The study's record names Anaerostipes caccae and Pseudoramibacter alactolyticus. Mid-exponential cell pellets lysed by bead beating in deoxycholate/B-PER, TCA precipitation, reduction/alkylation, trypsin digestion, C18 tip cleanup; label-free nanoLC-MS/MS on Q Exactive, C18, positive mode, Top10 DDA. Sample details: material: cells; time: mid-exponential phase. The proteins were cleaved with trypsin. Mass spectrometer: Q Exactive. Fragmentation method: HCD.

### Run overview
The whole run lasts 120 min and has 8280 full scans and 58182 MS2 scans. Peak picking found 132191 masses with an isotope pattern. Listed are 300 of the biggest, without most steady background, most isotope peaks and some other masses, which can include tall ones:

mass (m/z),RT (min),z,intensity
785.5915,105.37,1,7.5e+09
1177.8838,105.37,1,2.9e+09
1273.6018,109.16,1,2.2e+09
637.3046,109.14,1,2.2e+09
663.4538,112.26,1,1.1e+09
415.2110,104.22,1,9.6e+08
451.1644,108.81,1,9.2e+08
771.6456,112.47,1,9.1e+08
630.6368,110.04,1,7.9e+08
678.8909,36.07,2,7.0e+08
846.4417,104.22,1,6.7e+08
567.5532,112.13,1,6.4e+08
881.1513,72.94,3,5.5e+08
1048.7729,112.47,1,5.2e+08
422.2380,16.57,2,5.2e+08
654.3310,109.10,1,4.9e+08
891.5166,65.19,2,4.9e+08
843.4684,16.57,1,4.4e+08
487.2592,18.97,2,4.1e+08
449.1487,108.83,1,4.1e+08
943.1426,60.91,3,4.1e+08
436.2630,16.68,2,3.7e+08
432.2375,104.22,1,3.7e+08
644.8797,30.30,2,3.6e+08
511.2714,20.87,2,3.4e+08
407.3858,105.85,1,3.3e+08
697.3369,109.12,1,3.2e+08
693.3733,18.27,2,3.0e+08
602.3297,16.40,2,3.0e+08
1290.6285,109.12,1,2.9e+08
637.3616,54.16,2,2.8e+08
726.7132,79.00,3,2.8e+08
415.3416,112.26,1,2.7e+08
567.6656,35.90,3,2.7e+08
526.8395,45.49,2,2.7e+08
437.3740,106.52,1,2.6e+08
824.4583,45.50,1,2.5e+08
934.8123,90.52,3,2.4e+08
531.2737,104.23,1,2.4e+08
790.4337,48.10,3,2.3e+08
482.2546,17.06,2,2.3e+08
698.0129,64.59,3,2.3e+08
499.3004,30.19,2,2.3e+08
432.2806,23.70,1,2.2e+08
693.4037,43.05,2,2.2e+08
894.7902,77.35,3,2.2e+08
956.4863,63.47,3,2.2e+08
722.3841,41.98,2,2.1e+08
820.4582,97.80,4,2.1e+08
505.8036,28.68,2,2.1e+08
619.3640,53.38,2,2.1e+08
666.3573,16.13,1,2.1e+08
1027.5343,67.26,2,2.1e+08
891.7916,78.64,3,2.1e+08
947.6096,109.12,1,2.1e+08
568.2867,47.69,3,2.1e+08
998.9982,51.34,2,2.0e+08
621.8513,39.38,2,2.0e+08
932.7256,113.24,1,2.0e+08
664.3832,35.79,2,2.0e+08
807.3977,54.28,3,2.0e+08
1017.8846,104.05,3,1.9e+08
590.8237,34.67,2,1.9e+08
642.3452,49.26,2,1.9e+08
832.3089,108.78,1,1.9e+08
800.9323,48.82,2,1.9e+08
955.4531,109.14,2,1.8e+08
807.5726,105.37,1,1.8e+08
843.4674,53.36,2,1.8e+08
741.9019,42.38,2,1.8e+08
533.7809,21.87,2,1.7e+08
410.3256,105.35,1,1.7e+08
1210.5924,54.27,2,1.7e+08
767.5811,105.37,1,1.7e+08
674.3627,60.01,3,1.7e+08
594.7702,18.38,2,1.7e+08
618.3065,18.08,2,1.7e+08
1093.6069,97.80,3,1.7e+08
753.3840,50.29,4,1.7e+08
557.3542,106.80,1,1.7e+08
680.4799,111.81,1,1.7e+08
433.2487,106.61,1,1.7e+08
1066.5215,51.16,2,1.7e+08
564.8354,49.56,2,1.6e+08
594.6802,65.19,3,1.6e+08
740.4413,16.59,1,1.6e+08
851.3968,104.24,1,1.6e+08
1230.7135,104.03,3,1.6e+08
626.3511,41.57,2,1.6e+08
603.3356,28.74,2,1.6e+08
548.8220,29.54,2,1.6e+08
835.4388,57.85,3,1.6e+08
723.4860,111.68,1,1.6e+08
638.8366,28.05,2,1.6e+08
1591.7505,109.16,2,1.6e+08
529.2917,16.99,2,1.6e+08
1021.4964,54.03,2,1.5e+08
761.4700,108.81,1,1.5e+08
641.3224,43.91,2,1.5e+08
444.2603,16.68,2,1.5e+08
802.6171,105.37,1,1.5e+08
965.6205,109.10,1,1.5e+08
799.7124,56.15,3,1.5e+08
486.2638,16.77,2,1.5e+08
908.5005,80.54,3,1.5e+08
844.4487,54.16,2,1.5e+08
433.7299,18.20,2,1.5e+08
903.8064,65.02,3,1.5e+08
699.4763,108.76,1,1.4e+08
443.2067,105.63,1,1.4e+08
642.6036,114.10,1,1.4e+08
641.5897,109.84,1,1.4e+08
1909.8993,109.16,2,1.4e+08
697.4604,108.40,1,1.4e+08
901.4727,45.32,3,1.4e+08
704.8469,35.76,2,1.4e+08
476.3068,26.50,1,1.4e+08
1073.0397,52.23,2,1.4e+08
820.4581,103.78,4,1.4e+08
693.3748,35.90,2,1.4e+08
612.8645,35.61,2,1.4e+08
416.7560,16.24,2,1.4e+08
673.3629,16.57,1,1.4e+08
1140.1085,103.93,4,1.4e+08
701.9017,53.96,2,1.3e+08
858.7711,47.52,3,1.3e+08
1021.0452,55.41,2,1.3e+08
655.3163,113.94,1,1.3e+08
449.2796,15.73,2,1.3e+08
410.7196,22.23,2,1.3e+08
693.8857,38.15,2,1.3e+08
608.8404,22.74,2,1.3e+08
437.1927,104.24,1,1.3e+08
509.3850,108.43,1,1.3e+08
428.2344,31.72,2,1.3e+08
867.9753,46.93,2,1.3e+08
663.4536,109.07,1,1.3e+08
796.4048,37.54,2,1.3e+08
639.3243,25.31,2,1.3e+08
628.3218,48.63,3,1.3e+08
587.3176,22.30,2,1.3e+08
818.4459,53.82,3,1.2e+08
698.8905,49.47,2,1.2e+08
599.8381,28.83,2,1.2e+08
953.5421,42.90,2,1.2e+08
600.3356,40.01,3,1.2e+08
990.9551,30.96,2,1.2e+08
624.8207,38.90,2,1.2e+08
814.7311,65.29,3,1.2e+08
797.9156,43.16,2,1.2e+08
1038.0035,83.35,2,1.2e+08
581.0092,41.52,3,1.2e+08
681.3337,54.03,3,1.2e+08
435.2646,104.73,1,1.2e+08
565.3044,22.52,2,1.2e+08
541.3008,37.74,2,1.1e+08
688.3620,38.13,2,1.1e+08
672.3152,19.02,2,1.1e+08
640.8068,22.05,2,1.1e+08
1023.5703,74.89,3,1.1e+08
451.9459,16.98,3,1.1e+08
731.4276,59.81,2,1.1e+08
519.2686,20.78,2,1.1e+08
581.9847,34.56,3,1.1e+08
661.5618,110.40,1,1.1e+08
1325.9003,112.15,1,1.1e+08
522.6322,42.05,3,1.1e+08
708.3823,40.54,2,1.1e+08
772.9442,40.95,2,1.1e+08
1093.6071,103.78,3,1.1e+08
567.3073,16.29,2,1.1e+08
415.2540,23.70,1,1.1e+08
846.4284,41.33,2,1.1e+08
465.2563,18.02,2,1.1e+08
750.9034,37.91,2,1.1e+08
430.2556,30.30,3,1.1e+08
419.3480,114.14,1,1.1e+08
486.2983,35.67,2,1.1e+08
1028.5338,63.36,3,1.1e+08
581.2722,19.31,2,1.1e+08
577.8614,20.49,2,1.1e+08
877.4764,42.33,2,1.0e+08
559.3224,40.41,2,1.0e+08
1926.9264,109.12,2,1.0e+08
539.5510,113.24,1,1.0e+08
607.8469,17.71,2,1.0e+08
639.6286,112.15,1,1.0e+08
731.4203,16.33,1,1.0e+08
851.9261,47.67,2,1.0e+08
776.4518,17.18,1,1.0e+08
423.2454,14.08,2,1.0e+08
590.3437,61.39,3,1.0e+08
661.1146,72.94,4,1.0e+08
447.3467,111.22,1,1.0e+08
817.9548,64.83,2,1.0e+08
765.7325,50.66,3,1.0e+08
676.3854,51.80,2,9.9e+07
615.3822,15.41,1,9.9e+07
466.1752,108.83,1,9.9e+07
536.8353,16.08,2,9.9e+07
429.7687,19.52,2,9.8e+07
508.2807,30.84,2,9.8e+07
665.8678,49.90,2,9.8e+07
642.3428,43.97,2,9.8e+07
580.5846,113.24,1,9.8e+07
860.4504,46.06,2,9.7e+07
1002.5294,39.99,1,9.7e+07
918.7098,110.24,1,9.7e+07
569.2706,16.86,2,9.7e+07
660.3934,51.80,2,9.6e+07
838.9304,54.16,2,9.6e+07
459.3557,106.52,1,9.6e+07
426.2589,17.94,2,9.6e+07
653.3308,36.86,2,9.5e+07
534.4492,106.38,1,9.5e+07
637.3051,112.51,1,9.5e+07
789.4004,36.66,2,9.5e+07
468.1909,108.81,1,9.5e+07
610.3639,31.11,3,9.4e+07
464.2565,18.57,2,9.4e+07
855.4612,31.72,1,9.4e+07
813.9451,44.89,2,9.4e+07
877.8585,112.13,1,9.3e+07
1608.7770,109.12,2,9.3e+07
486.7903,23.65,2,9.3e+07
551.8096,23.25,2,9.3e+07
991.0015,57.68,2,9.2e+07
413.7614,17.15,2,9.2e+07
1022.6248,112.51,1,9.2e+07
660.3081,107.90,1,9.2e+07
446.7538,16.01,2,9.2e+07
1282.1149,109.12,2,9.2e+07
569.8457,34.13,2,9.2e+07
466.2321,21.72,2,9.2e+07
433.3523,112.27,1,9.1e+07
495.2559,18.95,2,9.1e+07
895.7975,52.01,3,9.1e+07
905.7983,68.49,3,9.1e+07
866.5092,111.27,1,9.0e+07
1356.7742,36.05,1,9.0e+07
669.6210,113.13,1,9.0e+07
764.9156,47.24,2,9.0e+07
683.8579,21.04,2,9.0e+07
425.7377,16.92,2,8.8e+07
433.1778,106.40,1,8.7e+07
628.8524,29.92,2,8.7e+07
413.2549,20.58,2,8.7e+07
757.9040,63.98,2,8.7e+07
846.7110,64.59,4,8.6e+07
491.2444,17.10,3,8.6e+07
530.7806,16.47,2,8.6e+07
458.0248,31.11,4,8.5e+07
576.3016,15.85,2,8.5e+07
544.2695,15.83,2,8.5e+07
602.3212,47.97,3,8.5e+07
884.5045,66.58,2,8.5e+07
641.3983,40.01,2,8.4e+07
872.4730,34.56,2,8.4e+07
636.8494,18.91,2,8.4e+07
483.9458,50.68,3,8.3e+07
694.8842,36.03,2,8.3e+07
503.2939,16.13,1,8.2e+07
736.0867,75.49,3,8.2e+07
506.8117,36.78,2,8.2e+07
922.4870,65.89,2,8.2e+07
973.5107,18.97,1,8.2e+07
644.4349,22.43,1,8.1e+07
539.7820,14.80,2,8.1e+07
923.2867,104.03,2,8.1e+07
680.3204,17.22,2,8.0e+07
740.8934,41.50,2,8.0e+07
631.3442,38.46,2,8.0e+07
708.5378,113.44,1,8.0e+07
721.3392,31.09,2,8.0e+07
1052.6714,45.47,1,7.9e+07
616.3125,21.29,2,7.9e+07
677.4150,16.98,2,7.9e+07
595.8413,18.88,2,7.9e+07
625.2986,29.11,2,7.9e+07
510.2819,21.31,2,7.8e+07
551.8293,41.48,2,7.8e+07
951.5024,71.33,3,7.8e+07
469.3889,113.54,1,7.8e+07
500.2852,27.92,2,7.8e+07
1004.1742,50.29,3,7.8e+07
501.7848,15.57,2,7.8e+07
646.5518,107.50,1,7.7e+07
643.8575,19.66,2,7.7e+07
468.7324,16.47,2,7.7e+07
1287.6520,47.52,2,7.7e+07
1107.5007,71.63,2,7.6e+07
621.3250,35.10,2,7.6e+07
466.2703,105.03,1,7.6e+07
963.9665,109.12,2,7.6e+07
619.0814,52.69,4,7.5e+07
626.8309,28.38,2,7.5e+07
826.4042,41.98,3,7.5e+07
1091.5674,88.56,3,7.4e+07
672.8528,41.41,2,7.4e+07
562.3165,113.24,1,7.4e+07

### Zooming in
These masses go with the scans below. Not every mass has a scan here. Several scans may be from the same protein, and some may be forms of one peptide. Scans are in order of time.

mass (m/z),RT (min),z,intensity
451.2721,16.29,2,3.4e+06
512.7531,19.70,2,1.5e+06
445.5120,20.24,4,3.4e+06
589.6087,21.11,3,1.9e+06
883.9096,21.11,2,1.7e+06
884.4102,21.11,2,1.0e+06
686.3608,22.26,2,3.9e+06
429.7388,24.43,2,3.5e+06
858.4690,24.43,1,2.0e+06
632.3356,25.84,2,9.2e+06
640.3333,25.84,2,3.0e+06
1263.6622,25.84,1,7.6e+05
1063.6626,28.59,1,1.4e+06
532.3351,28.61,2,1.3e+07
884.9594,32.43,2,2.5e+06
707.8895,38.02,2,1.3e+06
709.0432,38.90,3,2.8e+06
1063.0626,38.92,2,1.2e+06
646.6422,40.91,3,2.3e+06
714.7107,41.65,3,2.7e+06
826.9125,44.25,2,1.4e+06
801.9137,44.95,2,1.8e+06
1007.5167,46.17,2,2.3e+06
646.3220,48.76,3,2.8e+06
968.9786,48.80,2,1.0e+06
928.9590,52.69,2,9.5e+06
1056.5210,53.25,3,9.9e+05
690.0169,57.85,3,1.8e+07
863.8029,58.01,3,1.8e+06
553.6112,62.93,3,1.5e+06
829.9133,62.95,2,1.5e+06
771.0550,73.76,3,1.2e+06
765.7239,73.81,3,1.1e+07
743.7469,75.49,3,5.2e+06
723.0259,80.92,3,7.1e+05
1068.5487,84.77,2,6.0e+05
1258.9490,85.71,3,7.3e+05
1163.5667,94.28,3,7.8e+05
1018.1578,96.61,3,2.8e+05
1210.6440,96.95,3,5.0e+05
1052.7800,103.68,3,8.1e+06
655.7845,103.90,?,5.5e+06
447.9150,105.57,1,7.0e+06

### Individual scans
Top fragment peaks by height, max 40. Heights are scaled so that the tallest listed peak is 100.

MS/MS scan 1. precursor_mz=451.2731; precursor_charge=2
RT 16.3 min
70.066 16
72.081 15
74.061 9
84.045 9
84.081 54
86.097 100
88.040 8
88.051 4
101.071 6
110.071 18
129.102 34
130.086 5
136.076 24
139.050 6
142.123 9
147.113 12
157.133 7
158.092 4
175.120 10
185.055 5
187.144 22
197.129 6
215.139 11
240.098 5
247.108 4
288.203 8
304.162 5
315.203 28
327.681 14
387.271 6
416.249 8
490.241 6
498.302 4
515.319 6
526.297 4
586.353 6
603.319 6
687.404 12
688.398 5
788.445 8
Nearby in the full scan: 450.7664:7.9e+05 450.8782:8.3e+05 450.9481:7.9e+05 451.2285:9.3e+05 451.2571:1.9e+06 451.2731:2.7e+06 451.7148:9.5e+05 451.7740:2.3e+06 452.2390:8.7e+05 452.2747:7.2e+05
Assignments: Imm-P (70.066) | Imm-V (72.081) | Imm-T (74.061) | Imm-K-NH3 (84.081) | Imm-L/I (86.097) | y1-H2O+ (129.102) | y1-NH3+ (130.086) | y1+ (147.113) | a2+ (187.144) | b2-H2O+ (197.129) | b2+ (215.139) | y3+ (315.203) | y4+ (416.249) | y5+ (515.319) | y6+ (586.353) | y7+ (687.404) | y8+ (788.445)
Best candidate: ITTAVTPAK
Conf.: 99%
Close rivals: none in contention
Protein: Dehydratase large subunit (HMP0721_1963, E6MIX8)

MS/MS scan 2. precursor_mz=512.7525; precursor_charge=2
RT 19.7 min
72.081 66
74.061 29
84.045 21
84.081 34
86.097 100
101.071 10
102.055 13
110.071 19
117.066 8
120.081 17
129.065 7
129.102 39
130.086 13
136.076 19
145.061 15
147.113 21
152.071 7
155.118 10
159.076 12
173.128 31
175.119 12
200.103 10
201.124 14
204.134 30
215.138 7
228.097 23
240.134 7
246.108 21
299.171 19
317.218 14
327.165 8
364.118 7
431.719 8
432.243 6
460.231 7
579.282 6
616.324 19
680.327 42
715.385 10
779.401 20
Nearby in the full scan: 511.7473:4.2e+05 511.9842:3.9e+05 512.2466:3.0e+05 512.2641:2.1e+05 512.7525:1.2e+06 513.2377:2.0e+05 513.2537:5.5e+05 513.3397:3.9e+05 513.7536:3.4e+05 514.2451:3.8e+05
Assignments: Imm-V (72.081) | Imm-T (74.061) | Imm-K-NH3 (84.081) | Imm-L/I (86.097) | a2+ (117.066) | y1-H2O+ (129.102) | y1-NH3+ (130.086) | b2+ (145.061) | y1+ (147.113) | int(GT) (159.076) | int(TV-CO) (173.128) | int(TV) (201.124) | y2+ (204.134) | b3-H2O+ (228.097) | b3+ (246.108) | y3+ (317.218) | b4-H2O+ (327.165) | int(TM[Oxidation]D) (364.118) | y8-H2O++ (431.719) | y4+ (432.243) | y9-H2O++ (460.231) | y5+ (579.282) | y6+ (680.327) | y7+ (779.401)
Best candidate: SGTVTM[Oxidation]DIGK
Conf.: 99%
Close rivals: none in contention
Protein: Large ribosomal subunit protein uL1 (rplA, E6MHT0)

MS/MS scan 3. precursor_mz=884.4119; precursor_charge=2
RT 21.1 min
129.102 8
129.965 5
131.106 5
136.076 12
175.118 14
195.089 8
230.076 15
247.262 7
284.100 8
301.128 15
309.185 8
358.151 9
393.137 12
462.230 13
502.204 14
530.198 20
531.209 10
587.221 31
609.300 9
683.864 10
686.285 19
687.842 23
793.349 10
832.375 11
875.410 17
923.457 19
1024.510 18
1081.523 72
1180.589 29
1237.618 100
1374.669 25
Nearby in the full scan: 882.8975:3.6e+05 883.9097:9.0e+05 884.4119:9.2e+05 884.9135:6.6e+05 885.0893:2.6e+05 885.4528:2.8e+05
Assignments: Imm-Y (136.076) | y1+ (175.118) | int(HG) (195.089) | b2+ (230.076) | int(YH) (301.128) | int(YHG) (358.151) | b3+ (393.137) | y4+ (462.230) | a4+ (502.204) | b4+ (530.198) | b5+ (587.221) | b6+ (686.285) | y13++ (687.842) | y8+ (923.457) | y9+ (1024.510) | y10+ (1081.523) | y11+ (1180.589) | y12+ (1237.618) | y13+ (1374.669)
Best candidate: NDYHGVGTGYQISAER at M+1
Conf.: 99%
Close rivals: none in contention
Protein: Dehydratase large subunit (HMP0721_1963, E6MIX8)

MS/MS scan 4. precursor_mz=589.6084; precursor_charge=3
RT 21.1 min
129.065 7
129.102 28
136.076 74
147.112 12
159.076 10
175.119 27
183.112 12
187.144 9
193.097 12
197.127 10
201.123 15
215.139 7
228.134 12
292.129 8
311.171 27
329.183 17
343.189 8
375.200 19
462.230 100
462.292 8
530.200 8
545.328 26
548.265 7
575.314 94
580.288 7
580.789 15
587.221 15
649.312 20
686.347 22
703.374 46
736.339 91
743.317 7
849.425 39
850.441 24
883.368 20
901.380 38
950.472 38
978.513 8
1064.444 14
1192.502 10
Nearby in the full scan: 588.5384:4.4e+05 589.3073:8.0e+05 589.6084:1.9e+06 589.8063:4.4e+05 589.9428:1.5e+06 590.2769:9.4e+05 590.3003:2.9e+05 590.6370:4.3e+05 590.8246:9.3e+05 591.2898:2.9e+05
Assignments: Imm-Y (136.076) | int(GT) (159.076) | y1+ (175.119) | int(IS-H2O) (183.112) | int(IS) (201.123) | int(YQ) (292.129) | int(QIS-H2O) (311.171) | int(QIS) (329.183) | y6-H2O++ (343.189) | y3+ (375.200) | y4+ (462.230) | b4+ (530.200) | y5+ (575.314) | b5+ (587.221) | y6-NH3+ (686.347) | y6+ (703.374) | b7+ (743.317) | b9-H2O+ (883.368) | b9+ (901.380) | b10+ (1064.444) | b11+ (1192.502)
Best candidate: NDYHGVGTGYQISAER
Conf.: 99%
Close rivals: none in contention
Protein: Dehydratase large subunit (HMP0721_1963, E6MIX8)

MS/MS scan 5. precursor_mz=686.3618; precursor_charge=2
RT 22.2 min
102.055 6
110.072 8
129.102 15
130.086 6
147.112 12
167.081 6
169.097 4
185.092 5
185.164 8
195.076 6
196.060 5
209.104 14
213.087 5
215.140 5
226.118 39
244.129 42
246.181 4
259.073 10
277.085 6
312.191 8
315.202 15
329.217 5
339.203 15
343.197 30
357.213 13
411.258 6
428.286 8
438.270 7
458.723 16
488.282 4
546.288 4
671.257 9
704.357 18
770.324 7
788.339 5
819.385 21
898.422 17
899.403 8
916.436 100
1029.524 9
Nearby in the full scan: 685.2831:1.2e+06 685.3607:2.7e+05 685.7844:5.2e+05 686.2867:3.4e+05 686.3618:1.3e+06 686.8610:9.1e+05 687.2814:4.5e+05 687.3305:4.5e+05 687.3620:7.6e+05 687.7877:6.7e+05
Assignments: Imm-E (102.055) | y1-H2O+ (129.102) | y1-NH3+ (130.086) | y1+ (147.112) | int(PN[Deamidated]-CO) (185.092) | int(PN[Deamidated]) (213.087) | b3-H2O+ (226.118) | b3+ (244.129) | y2+ (246.181) | a4+ (315.202) | b4+ (343.197) | y3-H2O+ (357.213) | b5-H2O+ (438.270) | y9++ (458.723) | y5+ (546.288) | y7+ (704.357) | y8+ (819.385) | y9-H2O+ (898.422) | y9-NH3+ (899.403) | y9+ (916.436) | y10+ (1029.524)
Best candidate: GSVVLPN[Deamidated]GTGNEVK
Conf.: 99%
Close rivals: none in contention
Protein: Large ribosomal subunit protein uL1 (rplA, E6MHT0)

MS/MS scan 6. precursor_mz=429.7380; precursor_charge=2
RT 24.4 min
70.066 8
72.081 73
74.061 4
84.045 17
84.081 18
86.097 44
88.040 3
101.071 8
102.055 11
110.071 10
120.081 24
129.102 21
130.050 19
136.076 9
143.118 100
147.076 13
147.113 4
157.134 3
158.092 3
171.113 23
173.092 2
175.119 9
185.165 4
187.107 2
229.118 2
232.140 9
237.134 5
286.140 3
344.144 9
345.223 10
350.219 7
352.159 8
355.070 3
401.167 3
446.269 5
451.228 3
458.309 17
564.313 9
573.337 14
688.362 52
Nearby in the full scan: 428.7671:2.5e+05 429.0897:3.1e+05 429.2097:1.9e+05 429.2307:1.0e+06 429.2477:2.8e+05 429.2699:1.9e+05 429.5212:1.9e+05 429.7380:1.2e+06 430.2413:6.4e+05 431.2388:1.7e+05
Assignments: Imm-V (72.081) | Imm-L/I (86.097) | Imm-D (88.040) | a2+ (143.118) | y1-NH3+ (158.092) | b2+ (171.113) | y1+ (175.119) | int(DL) (229.118) | y2+ (232.140) | b3+ (286.140) | int(DDL) (344.144) | y3+ (345.223) | b4+ (401.167) | y4+ (458.309) | y5+ (573.337) | y6+ (688.362)
Best candidate: AVDDLLGR
Conf.: 99%
Close rivals: none in contention
Protein: Dehydratase large subunit (HMP0721_1963, E6MIX8)

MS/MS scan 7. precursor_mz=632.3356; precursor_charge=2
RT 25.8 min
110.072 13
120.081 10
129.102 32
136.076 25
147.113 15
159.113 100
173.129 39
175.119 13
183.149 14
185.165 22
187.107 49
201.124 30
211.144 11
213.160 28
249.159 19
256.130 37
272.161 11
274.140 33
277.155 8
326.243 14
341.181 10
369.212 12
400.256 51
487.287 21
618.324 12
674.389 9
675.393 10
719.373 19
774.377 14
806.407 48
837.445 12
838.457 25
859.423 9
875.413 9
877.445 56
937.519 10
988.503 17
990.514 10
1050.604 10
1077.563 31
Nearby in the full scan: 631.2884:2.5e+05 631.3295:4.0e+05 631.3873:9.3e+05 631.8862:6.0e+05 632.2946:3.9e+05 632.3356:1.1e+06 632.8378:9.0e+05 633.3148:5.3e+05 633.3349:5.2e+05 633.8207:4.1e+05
Assignments: y1-H2O+ (129.102) | y1+ (147.113) | a2+ (159.113) | int(SL-CO) (173.129) | b2+ (187.107) | int(SL) (201.124) | b3-H2O+ (256.130) | int(SLA) (272.161) | b3+ (274.140) | int(SPGV) (341.181) | b4-H2O+ (369.212) | y4+ (400.256) | y5+ (487.287) | y6+ (618.324) | y7+ (719.373) | y8+ (806.407) | y9-H2O+ (859.423) | y9+ (877.445) | y10+ (990.514) | y11+ (1077.563)
Best candidate: SVSLASTMSPGVK
Conf.: 99%
Close rivals: none in contention
Protein: Large ribosomal subunit protein uL1 (rplA, E6MHT0)

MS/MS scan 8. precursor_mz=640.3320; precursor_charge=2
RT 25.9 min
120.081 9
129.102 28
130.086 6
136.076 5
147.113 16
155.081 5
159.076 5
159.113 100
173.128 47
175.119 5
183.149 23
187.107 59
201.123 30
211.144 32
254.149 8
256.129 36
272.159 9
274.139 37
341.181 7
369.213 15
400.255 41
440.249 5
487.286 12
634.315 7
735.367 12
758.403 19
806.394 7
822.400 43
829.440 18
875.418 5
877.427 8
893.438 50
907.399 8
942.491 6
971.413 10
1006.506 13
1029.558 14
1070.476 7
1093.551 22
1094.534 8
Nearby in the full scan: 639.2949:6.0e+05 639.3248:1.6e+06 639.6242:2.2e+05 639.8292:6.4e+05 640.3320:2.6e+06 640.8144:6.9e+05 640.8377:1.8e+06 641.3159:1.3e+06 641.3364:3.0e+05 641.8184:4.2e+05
Compared with scan 7, this peptide measures about 15.99 Da heavier. Recurring here: scan 7's b2+, b3+, y1+, y4+ and y5+. Shifted by that mass: scan 7's y6+ to 634.315, y7+ to 735.367, y8+ to 822.400, y9+ to 893.438, y11+ to 1093.551.
Assignments: y1-H2O+ (129.102) | y1-NH3+ (130.086) | y1+ (147.113) | int(PG) (155.081) | int(AS) (159.076) | a2+ (159.113) | int(SL-CO) (173.128) | b2+ (187.107) | int(SL) (201.123) | int(PGV) (254.149) | b3-H2O+ (256.129) | int(SLA) (272.159) | b3+ (274.139) | int(SPGV) (341.181) | b4-H2O+ (369.213) | y4+ (400.255) | b5-H2O+ (440.249) | y5+ (487.286) | y6+ (634.315) | y7+ (735.367) | y8-CH4SO+ (758.403) | y8+ (822.400) | y9-CH4SO+ (829.440) | y9-H2O+ (875.418) | y9+ (893.438) | y11-CH4SO+ (1029.558) | y11+ (1093.551)
Best candidate: SVSLASTM[Oxidation]SPGVK
Conf.: 99%
Close rivals: none in contention
Protein: Large ribosomal subunit protein uL1 (rplA, E6MHT0)

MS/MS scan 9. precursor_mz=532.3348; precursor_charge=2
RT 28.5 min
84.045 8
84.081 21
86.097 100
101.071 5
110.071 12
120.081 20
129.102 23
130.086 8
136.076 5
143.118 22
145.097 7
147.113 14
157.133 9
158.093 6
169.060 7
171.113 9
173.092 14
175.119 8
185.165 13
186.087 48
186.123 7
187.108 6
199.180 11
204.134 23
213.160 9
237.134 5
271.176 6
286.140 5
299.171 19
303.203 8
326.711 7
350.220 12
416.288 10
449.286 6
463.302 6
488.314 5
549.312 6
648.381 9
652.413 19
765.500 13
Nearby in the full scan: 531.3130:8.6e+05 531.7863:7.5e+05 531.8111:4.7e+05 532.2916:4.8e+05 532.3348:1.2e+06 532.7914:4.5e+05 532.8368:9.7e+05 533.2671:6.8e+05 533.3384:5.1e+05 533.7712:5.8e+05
Assignments: Imm-K-NH3 (84.081) | Imm-L/I (86.097) | Imm-H (110.071) | y1-H2O+ (129.102) | y1-NH3+ (130.086) | y1+ (147.113) | a2+ (158.093) | b2-NH3+ (169.060) | int(VI-CO) (185.165) | b2+ (186.087) | y2-H2O+ (186.123) | y2-NH3+ (187.108) | y2+ (204.134) | int(VI) (213.160) | int(HV) (237.134) | a3+ (271.176) | b3+ (299.171) | y3+ (303.203) | y6++ (326.711) | int(IHV) (350.220) | y4+ (416.288) | int(HVIV) (449.286) | int(IIHV) (463.302) | b5+ (549.312) | b6+ (648.381) | y6+ (652.413) | y7+ (765.500)
Best candidate: ANIIHVIVGK
Conf.: 99%
Close rivals: none in contention
Protein: Large ribosomal subunit protein uL1 (rplA, E6MHT0)

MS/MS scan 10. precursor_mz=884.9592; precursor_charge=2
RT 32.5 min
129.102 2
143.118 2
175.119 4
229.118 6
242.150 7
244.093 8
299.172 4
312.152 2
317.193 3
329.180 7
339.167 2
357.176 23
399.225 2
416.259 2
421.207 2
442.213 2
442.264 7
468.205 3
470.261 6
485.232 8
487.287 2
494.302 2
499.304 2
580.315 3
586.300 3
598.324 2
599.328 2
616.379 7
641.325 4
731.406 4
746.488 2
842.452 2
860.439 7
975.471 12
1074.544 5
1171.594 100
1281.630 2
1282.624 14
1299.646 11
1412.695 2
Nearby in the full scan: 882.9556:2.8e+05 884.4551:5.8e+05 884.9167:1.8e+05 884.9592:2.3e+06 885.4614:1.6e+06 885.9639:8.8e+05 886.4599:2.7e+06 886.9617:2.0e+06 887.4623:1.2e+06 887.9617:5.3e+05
Assignments: y1+ (175.119) | b2+ (229.118) | int(LQ) (242.150) | int(DAG) (244.093) | int(GLQ) (299.172) | y3+ (317.193) | a4+ (329.180) | b4-H2O+ (339.167) | b4+ (357.176) | y4+ (416.259) | a5+ (442.264) | b5+ (470.261) | b6-H2O+ (580.315) | y11++ (586.300) | b6+ (598.324) | y6+ (616.379) | y12-H2O++ (641.325) | y7+ (731.406) | y8+ (860.439) | y9+ (975.471) | y10+ (1074.544) | y11+ (1171.594) | y12-H2O+ (1281.630) | y12-NH3+ (1282.624) | y12+ (1299.646)
Best candidate: IDAGLQPVDEDTVVAAR
Conf.: 99%
Close rivals: none in contention
Protein: Dehydratase large subunit (HMP0721_1963, E6MIX8)

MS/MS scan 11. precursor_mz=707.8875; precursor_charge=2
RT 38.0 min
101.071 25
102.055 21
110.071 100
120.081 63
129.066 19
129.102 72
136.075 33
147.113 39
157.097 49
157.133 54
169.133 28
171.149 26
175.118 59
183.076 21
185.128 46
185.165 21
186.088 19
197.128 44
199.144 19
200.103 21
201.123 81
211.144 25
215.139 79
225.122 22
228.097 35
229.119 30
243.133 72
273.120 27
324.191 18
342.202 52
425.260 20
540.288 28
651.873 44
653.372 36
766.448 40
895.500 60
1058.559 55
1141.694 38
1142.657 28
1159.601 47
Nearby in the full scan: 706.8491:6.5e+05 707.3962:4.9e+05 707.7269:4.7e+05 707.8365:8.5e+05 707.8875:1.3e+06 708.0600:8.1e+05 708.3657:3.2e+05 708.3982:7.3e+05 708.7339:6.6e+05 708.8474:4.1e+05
Assignments: Imm-E (102.055) | Imm-H (110.071) | a2+ (129.102) | Imm-Y (136.075) | b2+ (157.097) | y1+ (175.118) | int(ILD) (342.202) | y3+ (425.260) | y4+ (540.288) | y5+ (653.372) | y6+ (766.448) | y7+ (895.500) | y8+ (1058.559) | y9+ (1159.601)
Best candidate: GVVTYEILDIHR
Conf.: 99%
Close rivals: none in contention
Protein: Transcription elongation factor GreA (greA, E6MJB5)

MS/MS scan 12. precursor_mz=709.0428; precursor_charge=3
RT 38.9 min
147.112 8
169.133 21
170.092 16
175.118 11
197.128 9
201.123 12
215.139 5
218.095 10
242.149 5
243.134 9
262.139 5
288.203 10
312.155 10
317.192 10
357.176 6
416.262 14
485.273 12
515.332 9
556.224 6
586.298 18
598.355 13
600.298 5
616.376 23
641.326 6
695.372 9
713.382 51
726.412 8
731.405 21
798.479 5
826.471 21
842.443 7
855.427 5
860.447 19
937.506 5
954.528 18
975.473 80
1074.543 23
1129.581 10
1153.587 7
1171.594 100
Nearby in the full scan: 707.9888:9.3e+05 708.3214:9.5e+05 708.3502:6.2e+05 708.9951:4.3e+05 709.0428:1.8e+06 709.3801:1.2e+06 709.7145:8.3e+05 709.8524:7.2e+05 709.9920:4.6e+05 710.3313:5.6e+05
Compared with scan 10, the neutral mass is about 356.20 Da heavier. Shared peaks include that scan's y4+, y6+, y7+, y8+, y9+, y10+, y11+ and y11++. Shifted by that mass: that scan's b4+ to 713.382 (b7+ here), b5+ to 826.471 (b8+ here), b6+ to 954.528 (b9+ here).
Assignments: int(PV-CO) (169.133) | y1+ (175.118) | int(PV) (197.128) | a2+ (201.123) | int(LQ) (242.149) | int(PVD) (312.155) | y3+ (317.192) | int(IDAG) (357.176) | y4+ (416.262) | y5+ (515.332) | int(PVDED) (556.224) | y11++ (586.298) | y6+ (616.376) | y12-H2O++ (641.326) | b7-H2O+ (695.372) | b7+ (713.382) | y7+ (731.405) | b8+ (826.471) | y8-H2O+ (842.443) | b16++ (855.427) | y8+ (860.447) | b9-NH3+ (937.506) | b9+ (954.528) | y9+ (975.473) | y10+ (1074.543) | y11-H2O+ (1153.587) | y11+ (1171.594)
Best candidate: DLKIDAGLQPVDEDTVVAAR
Conf.: 99%
Close rivals: none in contention
Protein: Dehydratase large subunit (HMP0721_1963, E6MIX8)

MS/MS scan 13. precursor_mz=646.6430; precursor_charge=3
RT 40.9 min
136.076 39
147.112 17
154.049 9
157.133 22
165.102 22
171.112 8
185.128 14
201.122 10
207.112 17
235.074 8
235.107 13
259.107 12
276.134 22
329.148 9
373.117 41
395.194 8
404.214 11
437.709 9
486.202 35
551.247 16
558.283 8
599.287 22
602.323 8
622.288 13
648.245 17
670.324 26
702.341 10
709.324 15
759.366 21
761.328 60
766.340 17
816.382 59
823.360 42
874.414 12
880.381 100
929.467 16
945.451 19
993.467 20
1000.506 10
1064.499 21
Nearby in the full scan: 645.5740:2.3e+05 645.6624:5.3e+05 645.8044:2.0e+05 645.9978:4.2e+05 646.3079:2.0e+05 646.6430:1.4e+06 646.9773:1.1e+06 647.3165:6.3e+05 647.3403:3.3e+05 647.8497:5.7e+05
Assignments: b7+ (761.328) | y6+ (823.360) | b8+ (874.414) | y7+ (880.381) | b9+ (945.451) | y8+ (993.467) | y9+ (1064.499)
Best candidate: MDTVEANLALGFEEDQR
Conf.: 60%
Close rivals: none in contention
Protein: Riboflavin biosynthesis protein RibBA (ribA, B0MBI9, Anaerostipes caccae), if the peptide is right

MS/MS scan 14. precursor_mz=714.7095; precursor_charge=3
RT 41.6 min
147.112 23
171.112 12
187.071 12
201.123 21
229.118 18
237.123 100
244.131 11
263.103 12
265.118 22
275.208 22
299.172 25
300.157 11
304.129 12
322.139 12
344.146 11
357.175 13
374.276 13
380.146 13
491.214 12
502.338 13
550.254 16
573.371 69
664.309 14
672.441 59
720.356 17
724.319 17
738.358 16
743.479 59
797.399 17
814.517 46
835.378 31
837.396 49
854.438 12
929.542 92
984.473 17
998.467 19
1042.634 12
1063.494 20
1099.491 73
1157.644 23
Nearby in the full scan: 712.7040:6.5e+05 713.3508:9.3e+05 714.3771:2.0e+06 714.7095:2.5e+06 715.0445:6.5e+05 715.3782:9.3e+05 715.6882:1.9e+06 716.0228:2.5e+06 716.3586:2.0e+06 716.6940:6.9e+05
Assignments: y1+ (147.112) | int(AV) (171.112) | int(DA) (187.071) | int(DL-CO) (201.123) | int(DL) (229.118) | a2+ (237.123) | int(DK) (244.131) | int(FD) (263.103) | b2+ (265.118) | y2+ (275.208) | int(VAQ) (299.172) | int(LDA) (300.157) | int(DLD) (344.146) | int(DAAV) (357.175) | y3+ (374.276) | b3+ (380.146) | b4-NH3+ (491.214) | y4+ (502.338) | b9++ (550.254) | y5+ (573.371) | b11++ (664.309) | y6+ (672.441) | b6+ (724.319) | y7+ (743.479) | y8+ (814.517) | b7+ (837.396) | y9+ (929.542) | b8+ (984.473) | y10+ (1042.634) | b9+ (1099.491) | y11+ (1157.644)
Best candidate: TYDKSELFDLDAAVAQVKK at M+1
Conf.: 99%
Close rivals: none in contention
Protein: Large ribosomal subunit protein uL1 (rplA, E6MHT0)

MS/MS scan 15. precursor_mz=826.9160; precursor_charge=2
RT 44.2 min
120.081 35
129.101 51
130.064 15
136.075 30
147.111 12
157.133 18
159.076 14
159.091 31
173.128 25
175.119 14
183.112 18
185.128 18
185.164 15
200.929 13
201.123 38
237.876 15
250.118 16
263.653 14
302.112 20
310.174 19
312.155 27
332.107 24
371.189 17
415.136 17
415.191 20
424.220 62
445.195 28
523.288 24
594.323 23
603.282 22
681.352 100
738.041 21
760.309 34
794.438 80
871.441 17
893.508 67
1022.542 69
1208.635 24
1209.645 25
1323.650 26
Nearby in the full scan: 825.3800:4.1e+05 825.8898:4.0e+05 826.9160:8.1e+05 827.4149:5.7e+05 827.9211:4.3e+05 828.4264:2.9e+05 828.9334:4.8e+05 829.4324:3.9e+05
Assignments: y1-H2O+ (129.101) | Imm-Y (136.075) | y1+ (147.111) | int(SA) (159.076) | Imm-W (159.091) | a2+ (173.128) | b2-H2O+ (183.112) | b2+ (201.123) | int(DW) (302.112) | y2+ (310.174) | b3-H2O+ (312.155) | int(SED) (332.107) | y3+ (424.220) | b4+ (445.195) | y4+ (523.288) | y5+ (594.323) | y6+ (681.352) | b6+ (760.309) | y7+ (794.438) | y8+ (893.508) | y9+ (1022.542) | y10+ (1208.635) | y10+ iso1 (1209.645) | y11+ (1323.650)
Best candidate: LSEDWEVISAVNYK
Conf.: 99%
Close rivals: none in contention
Protein: Dehydratase large subunit (HMP0721_1963, E6MIX8)

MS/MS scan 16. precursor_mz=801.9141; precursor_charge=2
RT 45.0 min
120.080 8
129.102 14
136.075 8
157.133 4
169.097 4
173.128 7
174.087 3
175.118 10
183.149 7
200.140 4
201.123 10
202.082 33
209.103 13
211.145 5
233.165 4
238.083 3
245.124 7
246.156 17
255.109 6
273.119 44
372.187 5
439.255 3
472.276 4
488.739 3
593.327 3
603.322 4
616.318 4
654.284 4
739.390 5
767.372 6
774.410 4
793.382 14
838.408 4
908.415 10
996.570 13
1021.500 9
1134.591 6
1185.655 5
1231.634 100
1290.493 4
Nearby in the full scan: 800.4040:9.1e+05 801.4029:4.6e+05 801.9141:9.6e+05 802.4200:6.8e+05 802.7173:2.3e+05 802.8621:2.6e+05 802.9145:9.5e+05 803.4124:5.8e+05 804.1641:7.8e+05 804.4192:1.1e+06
Assignments: int(TV-CO) (173.128) | a2+ (174.087) | y1+ (175.118) | int(PL-CO) (183.149) | int(TV) (201.123) | b2+ (202.082) | int(PL) (211.145) | a3+ (245.124) | y2+ (246.156) | b3-H2O+ (255.109) | b3+ (273.119) | b4+ (372.187) | int(PLLD) (439.255) | y11++ (616.318) | y7+ (793.382) | y8+ (908.415) | y9+ (1021.500) | y10+ (1134.591) | y11+ (1231.634)
Best candidate: NSAVPLLDMTTVDAR
Conf.: 99%
Close rivals: none in contention
Protein: 2,3,4,5-tetrahydropyridine-2,6-dicarboxylate N-acetyltransferase (dapD, E6MK30)

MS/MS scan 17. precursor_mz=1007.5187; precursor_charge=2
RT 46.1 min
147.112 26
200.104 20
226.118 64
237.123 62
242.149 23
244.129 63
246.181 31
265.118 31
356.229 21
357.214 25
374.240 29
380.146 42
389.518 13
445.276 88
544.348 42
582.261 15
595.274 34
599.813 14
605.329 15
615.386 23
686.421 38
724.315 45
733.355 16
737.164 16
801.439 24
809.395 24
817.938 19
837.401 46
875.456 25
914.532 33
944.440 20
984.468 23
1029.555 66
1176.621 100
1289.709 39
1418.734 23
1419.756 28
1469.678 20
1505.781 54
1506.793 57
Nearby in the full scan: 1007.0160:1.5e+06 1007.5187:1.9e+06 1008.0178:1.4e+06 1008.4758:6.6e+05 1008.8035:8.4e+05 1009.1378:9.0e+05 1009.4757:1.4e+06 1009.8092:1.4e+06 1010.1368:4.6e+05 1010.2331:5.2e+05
Assignments: y1+ (147.112) | int(AQ) (200.104) | a2+ (237.123) | int(AAV) (242.149) | int(DK) (244.129) | y2+ (246.181) | b2+ (265.118) | y3-H2O+ (356.229) | y3-NH3+ (357.214) | y3+ (374.240) | b3+ (380.146) | y4+ (445.276) | y5+ (544.348) | b5+ (595.274) | y6+ (615.386) | y7+ (686.421) | b6+ (724.315) | y8+ (801.439) | b7+ (837.401) | y9+ (914.532) | b8+ (984.468) | y10+ (1029.555) | y11+ (1176.621) | y12+ (1289.709) | y13+ (1418.734) | b13+ (1469.678) | y14+ (1505.781) | y14+ iso1 (1506.793)
Best candidate: TYDKSELFDLDAAVAQVK at M+1
Conf.: 99%
Close rivals: none in contention
Protein: Large ribosomal subunit protein uL1 (rplA, E6MHT0)

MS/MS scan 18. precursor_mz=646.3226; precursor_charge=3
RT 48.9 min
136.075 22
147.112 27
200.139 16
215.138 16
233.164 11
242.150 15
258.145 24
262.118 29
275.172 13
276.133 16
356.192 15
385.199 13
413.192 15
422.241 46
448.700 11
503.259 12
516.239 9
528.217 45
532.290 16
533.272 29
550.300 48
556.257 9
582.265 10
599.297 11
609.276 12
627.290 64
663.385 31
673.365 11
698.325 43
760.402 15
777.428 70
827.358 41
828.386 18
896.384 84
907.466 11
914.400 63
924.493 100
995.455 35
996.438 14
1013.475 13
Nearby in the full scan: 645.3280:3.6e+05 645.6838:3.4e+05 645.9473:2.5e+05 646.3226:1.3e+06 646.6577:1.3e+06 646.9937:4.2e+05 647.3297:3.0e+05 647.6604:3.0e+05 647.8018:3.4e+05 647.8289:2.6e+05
Assignments: y1+ (147.112) | int(IQ) (242.150) | y2-NH3+ (258.145) | int(FN) (262.118) | y2+ (275.172) | b3+ (276.133) | int(NIQ) (356.192) | a4+ (385.199) | b4+ (413.192) | y3+ (422.241) | b9-H2O++ (448.700) | int(FNIQ) (503.259) | b5+ (528.217) | y4-H2O+ (532.290) | y4-NH3+ (533.272) | y4+ (550.300) | a6+ (599.297) | b6-H2O+ (609.276) | b6+ (627.290) | y5+ (663.385) | b7+ (698.325) | y6-NH3+ (760.402) | y6+ (777.428) | b8+ (827.358) | b9-H2O+ (896.384) | y7-NH3+ (907.466) | b9+ (914.400) | y7+ (924.493) | b10-H2O+ (995.455) | b10+ (1013.475)
Best candidate: AGFHDVAESVFNIQFQK
Conf.: 99%
Close rivals: none in contention
Protein: Dehydratase large subunit (HMP0721_1963, E6MIX8)

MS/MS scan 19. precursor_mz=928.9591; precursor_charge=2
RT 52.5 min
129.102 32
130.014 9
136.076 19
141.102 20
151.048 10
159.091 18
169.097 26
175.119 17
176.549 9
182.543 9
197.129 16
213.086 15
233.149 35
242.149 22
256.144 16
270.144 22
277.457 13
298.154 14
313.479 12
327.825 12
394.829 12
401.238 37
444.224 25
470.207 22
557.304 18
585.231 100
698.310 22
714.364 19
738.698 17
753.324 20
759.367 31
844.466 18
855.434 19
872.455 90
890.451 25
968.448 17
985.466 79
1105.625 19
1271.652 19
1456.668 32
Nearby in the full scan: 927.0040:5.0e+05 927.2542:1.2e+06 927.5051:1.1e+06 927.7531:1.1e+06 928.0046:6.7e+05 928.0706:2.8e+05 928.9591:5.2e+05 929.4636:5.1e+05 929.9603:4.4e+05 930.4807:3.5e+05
Assignments: int(PA-CO) (141.102) | Imm-W (159.091) | int(PA) (169.097) | int(DP) (213.086) | y2+ (233.149) | int(PAT) (270.144) | b2-NH3+ (298.154) | y4+ (401.238) | b3+ (444.224) | b4+ (557.304) | int(PWADD) (585.231) | b6+ (759.367) | b7-NH3+ (855.434) | b7+ (872.455) | y9+ (985.466) | b12+ (1456.668)
Best candidate: WKEISDIPWADDPATI
Conf.: 90%
Close rivals: none in contention
Protein: Dehydratase large subunit (HMP0721_1963, E6MIX8)

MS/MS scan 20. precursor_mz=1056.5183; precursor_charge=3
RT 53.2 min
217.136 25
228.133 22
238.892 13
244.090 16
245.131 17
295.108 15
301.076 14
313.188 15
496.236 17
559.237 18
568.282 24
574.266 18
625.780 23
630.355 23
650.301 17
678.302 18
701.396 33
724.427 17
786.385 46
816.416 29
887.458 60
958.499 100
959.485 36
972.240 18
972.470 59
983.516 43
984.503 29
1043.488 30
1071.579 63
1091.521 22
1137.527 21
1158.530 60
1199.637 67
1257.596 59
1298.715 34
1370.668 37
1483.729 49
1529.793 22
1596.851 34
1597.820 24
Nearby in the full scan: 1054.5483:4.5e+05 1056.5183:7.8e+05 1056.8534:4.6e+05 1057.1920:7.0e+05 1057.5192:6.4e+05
Assignments: a2+ (217.136) | b2+ (245.131) | int(QIA) (313.188) | y6+ (630.355) | y7+ (701.396) | y8+ (816.416) | y9+ (887.458) | y10+ (958.499) | y11+ (1071.579) | y12+ (1199.637) | y13+ (1298.715)
Best candidate: LMPSNQC[Carbamidomethyl]HVTNVKDNMVQIAADAAEAAIR
Conf.: 90%
Close rivals: none in contention
Protein: Dehydratase large subunit (HMP0721_1963, E6MIX8)

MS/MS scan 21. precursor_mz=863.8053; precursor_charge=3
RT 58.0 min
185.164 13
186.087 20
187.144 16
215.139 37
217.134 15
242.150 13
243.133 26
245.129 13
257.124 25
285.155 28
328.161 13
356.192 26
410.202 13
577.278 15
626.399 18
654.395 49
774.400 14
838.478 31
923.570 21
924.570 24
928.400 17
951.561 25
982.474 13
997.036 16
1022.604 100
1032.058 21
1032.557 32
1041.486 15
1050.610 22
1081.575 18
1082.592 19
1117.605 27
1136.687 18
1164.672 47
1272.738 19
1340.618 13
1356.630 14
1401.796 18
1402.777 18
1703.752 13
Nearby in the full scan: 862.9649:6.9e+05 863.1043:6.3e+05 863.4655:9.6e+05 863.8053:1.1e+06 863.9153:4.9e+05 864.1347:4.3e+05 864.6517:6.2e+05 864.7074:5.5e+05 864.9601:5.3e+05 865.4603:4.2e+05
Assignments: int(AAV) (242.150) | int(NAA) (257.124) | b3+ (285.155) | b4+ (356.192) | b5-NH3+ (410.202) | y9+ (1022.604) | y19++ (1032.058) | y19++ iso1 (1032.557) | y20++ (1081.575) | y11+ (1272.738) | y12+ (1401.796)
Best candidate: AVNAAVADGAFSIEHLPAIQLEVPR at M+1
Conf.: 90%
Close rivals: none in contention
Protein: Arginine--tRNA ligase (argS, E6MID1)

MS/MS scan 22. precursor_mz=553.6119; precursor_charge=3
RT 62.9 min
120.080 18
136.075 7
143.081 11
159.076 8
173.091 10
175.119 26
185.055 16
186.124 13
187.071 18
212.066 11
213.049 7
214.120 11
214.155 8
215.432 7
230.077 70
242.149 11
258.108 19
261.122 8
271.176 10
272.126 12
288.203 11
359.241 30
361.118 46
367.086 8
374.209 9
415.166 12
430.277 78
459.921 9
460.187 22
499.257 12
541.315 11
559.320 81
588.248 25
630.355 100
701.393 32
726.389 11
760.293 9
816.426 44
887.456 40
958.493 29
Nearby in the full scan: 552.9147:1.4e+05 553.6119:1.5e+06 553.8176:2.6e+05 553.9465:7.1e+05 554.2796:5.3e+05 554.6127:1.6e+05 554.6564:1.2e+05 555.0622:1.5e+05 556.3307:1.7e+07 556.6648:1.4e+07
Against scan 20, the neutral mass is about 1508.72 Da lighter. Recurring here: scan 20's y6+, y7+, y8+, y9+ and y10+.
Assignments: int(AA) (143.081) | int(AD-CO) (159.076) | y1+ (175.119) | int(AD) (187.071) | b2-H2O+ (212.066) | b2-NH3+ (213.049) | int(QI-CO) (214.155) | b2+ (230.077) | int(QI) (242.149) | int(AAD) (258.108) | y2-NH3+ (271.176) | int(AAE) (272.126) | y2+ (288.203) | y3+ (359.241) | b3+ (361.118) | y4+ (430.277) | b4+ (460.187) | y5-H2O+ (541.315) | y5+ (559.320) | b5+ (588.248) | y6+ (630.355) | y7+ (701.393) | y8+ (816.426) | y9+ (887.456) | y10+ (958.493)
Best candidate: DNMVQIAADAAEAAIR
Conf.: 99%
Close rivals: none in contention
Protein: Dehydratase large subunit (HMP0721_1963, E6MIX8)

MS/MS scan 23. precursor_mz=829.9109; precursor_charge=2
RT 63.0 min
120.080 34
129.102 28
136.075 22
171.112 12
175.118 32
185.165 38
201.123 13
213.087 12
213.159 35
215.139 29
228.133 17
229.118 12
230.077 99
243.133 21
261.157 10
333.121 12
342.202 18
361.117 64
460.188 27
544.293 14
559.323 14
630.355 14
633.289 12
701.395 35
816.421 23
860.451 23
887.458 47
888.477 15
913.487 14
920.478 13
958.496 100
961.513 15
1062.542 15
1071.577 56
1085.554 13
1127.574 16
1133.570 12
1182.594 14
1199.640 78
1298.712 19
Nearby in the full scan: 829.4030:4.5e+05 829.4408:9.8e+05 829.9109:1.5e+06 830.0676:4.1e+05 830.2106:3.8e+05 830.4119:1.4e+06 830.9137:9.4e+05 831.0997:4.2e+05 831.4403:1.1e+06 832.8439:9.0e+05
The same neutral mass as scan 22, at another charge and at about the same time. Shared peaks include that scan's b4+, y1+, y5+, y6+, y7+, y8+, y9+ and y10+.
Assignments: y1+ (175.118) | int(VQ) (228.133) | b2+ (230.077) | a3+ (333.121) | b3+ (361.117) | b4+ (460.188) | y5+ (559.323) | y6+ (630.355) | y7+ (701.395) | y8+ (816.421) | y9+ (887.458) | y10+ (958.496) | y11+ (1071.577) | y12-NH3+ (1182.594) | y12+ (1199.640) | y13+ (1298.712)
Best candidate: DNMVQIAADAAEAAIR
Conf.: 99%
Close rivals: none in contention
Protein: Dehydratase large subunit (HMP0721_1963, E6MIX8)

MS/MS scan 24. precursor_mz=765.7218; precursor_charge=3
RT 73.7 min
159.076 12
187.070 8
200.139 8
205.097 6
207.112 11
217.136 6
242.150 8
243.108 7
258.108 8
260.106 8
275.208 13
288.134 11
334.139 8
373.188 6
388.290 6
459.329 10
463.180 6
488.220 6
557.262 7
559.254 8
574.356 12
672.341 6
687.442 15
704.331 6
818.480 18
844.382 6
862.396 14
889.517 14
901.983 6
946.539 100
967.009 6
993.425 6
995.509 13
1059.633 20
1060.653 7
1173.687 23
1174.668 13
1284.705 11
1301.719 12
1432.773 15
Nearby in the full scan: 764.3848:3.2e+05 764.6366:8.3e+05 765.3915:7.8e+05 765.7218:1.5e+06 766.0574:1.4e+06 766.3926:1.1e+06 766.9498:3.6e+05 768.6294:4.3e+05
Assignments: b2+ (159.076) | int(GE) (187.070) | int(FG) (205.097) | int(QL) (242.150) | int(QN) (243.108) | int(EQ) (258.108) | int(MQ) (260.106) | y2+ (275.208) | b3-H2O+ (288.134) | int(FGE) (334.139) | int(QLM) (373.188) | y3+ (388.290) | y4+ (459.329) | int(FGEE) (463.180) | y5+ (574.356) | y6+ (687.442) | y7+ (818.480) | b8-H2O+ (844.382) | b8+ (862.396) | y8+ (889.517) | y16++ (901.983) | y9+ (946.539) | b9+ (993.425) | y10+ (1059.633) | y11+ (1173.687) | y12-NH3+ (1284.705) | y12+ (1301.719) | y13+ (1432.773)
Best candidate: ASFGEEQLMQNIGAMLDALKK at M+1
Conf.: 98%
Close rivals: none in contention
Protein: Large ribosomal subunit protein uL1 (rplA, E6MHT0)

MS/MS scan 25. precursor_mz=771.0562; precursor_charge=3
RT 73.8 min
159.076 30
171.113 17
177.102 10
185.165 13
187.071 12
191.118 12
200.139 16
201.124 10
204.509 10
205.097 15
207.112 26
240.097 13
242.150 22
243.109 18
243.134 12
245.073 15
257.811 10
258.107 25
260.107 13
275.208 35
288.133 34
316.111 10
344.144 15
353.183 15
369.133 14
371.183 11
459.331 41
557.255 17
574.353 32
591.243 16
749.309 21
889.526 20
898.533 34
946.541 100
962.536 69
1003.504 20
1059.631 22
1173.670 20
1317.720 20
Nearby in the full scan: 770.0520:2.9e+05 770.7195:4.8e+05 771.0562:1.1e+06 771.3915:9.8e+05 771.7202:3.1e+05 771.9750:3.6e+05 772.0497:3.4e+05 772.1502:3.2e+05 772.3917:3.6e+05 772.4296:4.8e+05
Assignments: b2+ (159.076) | int(IG) (171.113) | int(FG-CO) (177.102) | int(GE) (187.071) | int(FG) (205.097) | int(EQ-H2O) (240.097) | int(QL) (242.150) | int(QN) (243.109) | int(EQ) (258.107) | int(GAM) (260.107) | y2+ (275.208) | b3-H2O+ (288.133) | y4+ (459.331) | y5+ (574.353) | b7+ (749.309) | y8+ (889.526) | y9+ (946.541) | y10+ (1059.631) | y11+ (1173.670)
Best candidate: ASFGEEQLM[Oxidation]QNIGAMLDALKK at M+1
Conf.: 85%
Close rivals: none in contention
Protein: Large ribosomal subunit protein uL1 (rplA, E6MHT0)

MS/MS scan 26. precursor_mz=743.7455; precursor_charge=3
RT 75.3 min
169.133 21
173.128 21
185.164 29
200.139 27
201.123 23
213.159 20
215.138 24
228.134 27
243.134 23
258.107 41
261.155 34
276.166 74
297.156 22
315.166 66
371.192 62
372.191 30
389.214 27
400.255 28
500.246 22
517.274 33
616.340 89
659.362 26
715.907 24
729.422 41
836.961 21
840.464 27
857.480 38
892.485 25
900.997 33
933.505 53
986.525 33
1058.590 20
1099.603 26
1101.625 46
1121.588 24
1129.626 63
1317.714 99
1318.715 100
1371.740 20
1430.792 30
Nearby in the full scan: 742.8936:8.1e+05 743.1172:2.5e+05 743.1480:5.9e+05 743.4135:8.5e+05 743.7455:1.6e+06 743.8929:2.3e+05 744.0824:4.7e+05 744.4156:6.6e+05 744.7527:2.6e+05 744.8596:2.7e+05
Assignments: no assignments
Best candidate: not identified

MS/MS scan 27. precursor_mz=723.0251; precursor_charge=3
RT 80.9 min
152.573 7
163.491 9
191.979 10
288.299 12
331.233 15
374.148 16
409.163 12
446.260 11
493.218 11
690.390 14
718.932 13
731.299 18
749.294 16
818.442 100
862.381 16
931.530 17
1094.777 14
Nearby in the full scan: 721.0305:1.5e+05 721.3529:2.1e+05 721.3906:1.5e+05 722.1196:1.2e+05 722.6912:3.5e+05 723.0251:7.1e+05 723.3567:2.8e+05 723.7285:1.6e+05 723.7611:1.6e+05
Assignments: y3+ (331.233) | int(MQN) (374.148) | y4+ (446.260) | y6+ (690.390) | b7-H2O+ (731.299) | y8+ (818.442) | b8+ (862.381) | y9+ (931.530)
Best candidate: ASFGEEQLMQNIGAMLDALK at M+1
Conf.: 90%
Close rivals: none in contention
Protein: Large ribosomal subunit protein uL1 (rplA, E6MHT0)

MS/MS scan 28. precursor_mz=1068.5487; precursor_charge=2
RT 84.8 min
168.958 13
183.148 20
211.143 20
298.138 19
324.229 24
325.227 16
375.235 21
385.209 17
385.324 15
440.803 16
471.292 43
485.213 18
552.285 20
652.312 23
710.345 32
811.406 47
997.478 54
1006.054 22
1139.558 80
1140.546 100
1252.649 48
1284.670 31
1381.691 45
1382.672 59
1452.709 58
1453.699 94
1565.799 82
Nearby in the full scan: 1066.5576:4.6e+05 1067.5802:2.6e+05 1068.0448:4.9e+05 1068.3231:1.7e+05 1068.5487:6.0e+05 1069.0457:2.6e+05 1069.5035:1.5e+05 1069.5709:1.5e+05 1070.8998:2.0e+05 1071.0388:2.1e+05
Assignments: y3+ (375.235) | int(IGDV) (385.209) | b7-H2O+ (552.285) | y6+ (710.345) | y7+ (811.406) | y8+ (997.478) | y10+ (1139.558) | y11+ (1252.649) | y12+ (1381.691) | y13+ (1452.709) | y14+ (1565.799)
Best candidate: GGAIGDVLAEIAAWTGYDVTR at M+1
Conf.: 90%
Close rivals: none in contention
Protein: Arginine--tRNA ligase (argS, E6MID1)

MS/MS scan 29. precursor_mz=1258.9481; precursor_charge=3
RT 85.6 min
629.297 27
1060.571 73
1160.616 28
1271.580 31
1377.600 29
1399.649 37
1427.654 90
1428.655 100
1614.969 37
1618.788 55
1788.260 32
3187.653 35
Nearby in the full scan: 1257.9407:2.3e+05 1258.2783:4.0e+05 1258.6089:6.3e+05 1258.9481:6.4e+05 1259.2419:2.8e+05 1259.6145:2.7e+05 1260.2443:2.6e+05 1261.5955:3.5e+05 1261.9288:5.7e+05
Assignments: b5+ (629.297) | y10+ (1060.571) | b23++ (1271.580) | b12+ (1427.654) | b12+ iso1 (1428.655) | y16+ (1618.788)
Best candidate: ERDLDGFNYFGIPSAC[Carbamidomethyl]VVLGESDAVAELIEATASR at M+3
Conf.: 60%
Close rivals: none in contention
Protein: 2,3,4,5-tetrahydropyridine-2,6-dicarboxylate N-acetyltransferase (dapD, E6MK30), if the peptide is right

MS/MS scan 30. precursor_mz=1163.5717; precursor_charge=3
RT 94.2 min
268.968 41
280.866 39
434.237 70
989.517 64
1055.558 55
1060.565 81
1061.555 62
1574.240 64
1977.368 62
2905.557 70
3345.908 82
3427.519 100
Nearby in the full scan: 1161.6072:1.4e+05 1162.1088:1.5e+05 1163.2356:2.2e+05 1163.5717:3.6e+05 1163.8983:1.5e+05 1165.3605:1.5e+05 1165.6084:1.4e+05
Assignments: y4+ (434.237) | y9+ (989.517) | y10+ (1060.565)
Best candidate: DLDGFNYFGIPSAC[Carbamidomethyl]VVLGESDAVAELIEATASR at M+2
Conf.: 55%
Close rivals: none in contention
Protein: 2,3,4,5-tetrahydropyridine-2,6-dicarboxylate N-acetyltransferase (dapD, E6MK30), if the peptide is right

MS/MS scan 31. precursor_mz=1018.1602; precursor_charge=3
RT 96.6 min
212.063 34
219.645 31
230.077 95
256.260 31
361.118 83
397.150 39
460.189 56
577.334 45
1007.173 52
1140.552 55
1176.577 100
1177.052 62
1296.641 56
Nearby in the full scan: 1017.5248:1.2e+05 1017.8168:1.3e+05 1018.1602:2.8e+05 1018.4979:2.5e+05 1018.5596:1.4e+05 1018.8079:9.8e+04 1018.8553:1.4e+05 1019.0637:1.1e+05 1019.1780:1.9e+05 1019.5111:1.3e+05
Assignments: b2+ (230.077) | b3+ (361.118) | b4+ (460.189) | y22++ (1140.552) | y25++ (1296.641)
Best candidate: DNMVQIAADAAEAAIRGFDEMETTVGVAR at M+1
Conf.: 60%
Close rivals: none in contention
Protein: Dehydratase large subunit (HMP0721_1963, E6MIX8), if the peptide is right

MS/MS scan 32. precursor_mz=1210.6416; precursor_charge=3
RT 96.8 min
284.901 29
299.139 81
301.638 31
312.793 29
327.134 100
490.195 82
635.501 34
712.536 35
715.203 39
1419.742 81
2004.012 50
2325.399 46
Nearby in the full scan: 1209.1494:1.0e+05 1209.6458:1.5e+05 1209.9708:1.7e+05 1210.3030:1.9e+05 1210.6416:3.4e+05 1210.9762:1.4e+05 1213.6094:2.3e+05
Assignments: a2+ (299.139) | b2+ (327.134) | b3+ (490.195) | y14+ (1419.742)
Best candidate: YYYVPETALVEALLGALNDLPNADALGIVGHDLK at M+2
Conf.: 55%
Close rivals: YYYVPETALVEALLGALN[Deamidated]DLPNADALGIVGHDLK at M+1 [5%]
Deamidation and a 13C precursor both add about 1 Da.
Protein: DNA polymerase I (polA, E6MEP9), if the peptide is right

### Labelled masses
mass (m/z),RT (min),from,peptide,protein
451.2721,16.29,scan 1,ITTAVTPAK,Dehydratase large subunit (E6MIX8)
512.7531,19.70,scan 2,SGTVTM[Oxidation]DIGK,rplA
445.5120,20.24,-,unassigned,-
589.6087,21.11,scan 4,NDYHGVGTGYQISAER,Dehydratase large subunit (E6MIX8)
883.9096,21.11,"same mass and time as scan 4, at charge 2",NDYHGVGTGYQISAER,Dehydratase large subunit (E6MIX8)
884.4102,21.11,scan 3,NDYHGVGTGYQISAER at M+1,Dehydratase large subunit (E6MIX8)
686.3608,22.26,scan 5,GSVVLPN[Deamidated]GTGNEVK,rplA
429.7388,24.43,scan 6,AVDDLLGR,Dehydratase large subunit (E6MIX8)
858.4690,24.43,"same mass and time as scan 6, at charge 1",AVDDLLGR,Dehydratase large subunit (E6MIX8)
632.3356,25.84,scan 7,SVSLASTMSPGVK,rplA
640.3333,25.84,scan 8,SVSLASTM[Oxidation]SPGVK,rplA
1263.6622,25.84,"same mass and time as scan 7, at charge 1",SVSLASTMSPGVK,rplA
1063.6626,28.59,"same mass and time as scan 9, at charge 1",ANIIHVIVGK,rplA
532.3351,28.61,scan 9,ANIIHVIVGK,rplA
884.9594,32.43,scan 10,IDAGLQPVDEDTVVAAR,Dehydratase large subunit (E6MIX8)
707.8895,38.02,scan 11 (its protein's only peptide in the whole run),GVVTYEILDIHR,greA (rests on one peptide)
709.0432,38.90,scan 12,DLKIDAGLQPVDEDTVVAAR,Dehydratase large subunit (E6MIX8)
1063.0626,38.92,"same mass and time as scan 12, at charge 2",DLKIDAGLQPVDEDTVVAAR,Dehydratase large subunit (E6MIX8)
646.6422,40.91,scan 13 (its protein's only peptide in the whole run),MDTVEANLALGFEEDQR (uncertain),"ribA, if the peptide is right (rests on one peptide)"
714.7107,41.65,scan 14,TYDKSELFDLDAAVAQVKK at M+1,rplA
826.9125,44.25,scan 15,LSEDWEVISAVNYK,Dehydratase large subunit (E6MIX8)
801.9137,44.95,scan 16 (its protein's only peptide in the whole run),NSAVPLLDMTTVDAR,dapD (rests on one peptide)
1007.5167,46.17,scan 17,TYDKSELFDLDAAVAQVK at M+1,rplA
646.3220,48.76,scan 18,AGFHDVAESVFNIQFQK,Dehydratase large subunit (E6MIX8)
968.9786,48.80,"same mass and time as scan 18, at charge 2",AGFHDVAESVFNIQFQK,Dehydratase large subunit (E6MIX8)
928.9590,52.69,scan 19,WKEISDIPWADDPATI,Dehydratase large subunit (E6MIX8)
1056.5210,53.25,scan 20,LMPSNQC[Carbamidomethyl]HVTNVKDNMVQIAADAAEAAIR,Dehydratase large subunit (E6MIX8)
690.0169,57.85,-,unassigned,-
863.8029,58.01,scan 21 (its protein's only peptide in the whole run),AVNAAVADGAFSIEHLPAIQLEVPR at M+1,argS (rests on one peptide)
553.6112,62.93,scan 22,DNMVQIAADAAEAAIR,Dehydratase large subunit (E6MIX8)
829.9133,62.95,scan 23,DNMVQIAADAAEAAIR,Dehydratase large subunit (E6MIX8)
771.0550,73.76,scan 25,ASFGEEQLM[Oxidation]QNIGAMLDALKK at M+1,rplA
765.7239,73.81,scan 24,ASFGEEQLMQNIGAMLDALKK at M+1,rplA
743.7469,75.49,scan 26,unassigned,-
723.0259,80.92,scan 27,ASFGEEQLMQNIGAMLDALK at M+1,rplA
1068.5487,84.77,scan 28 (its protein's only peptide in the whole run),GGAIGDVLAEIAAWTGYDVTR at M+1,argS (rests on one peptide)
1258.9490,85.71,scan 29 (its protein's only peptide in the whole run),ERDLDGFNYFGIPSAC[Carbamidomethyl]VVLGESDAVAELIEATASR at M+3 (uncertain),"dapD, if the peptide is right (rests on one peptide)"
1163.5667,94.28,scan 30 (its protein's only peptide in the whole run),DLDGFNYFGIPSAC[Carbamidomethyl]VVLGESDAVAELIEATASR at M+2 (uncertain),"dapD, if the peptide is right (rests on one peptide)"
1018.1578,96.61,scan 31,DNMVQIAADAAEAAIRGFDEMETTVGVAR at M+1 (uncertain),"Dehydratase large subunit (E6MIX8), if the peptide is right"
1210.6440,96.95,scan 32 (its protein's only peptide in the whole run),YYYVPETALVEALLGALNDLPNADALGIVGHDLK at M+2 (uncertain),"polA, if the peptide is right (rests on one peptide)"
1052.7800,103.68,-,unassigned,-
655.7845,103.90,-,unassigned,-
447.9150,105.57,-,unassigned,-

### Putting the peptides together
- Scans 1, 3, 4, 6, 10, 12, 15, 18, 19, 20, 22 and 23: 10 peptides of Dehydratase large subunit (HMP0721_1963, E6MIX8). These scans cover residues 104-112, 136-164, 393-412, 459-466, 480-496 and 508-553 of its 553 residues. Scan 31 may belong here too.
- Scans 2, 5, 7, 8, 9, 14, 17, 24, 25 and 27: 8 peptides of Large ribosomal subunit protein uL1 (rplA, E6MHT0). These scans cover residues 13-31, 60-73, 142-151, 168-198 and 211-223 of its 229 residues.
- Scans 21 and 28: 2 peptides of Arginine--tRNA ligase (argS, E6MID1). These scans cover residues 18-42 and 148-168 of its 563 residues.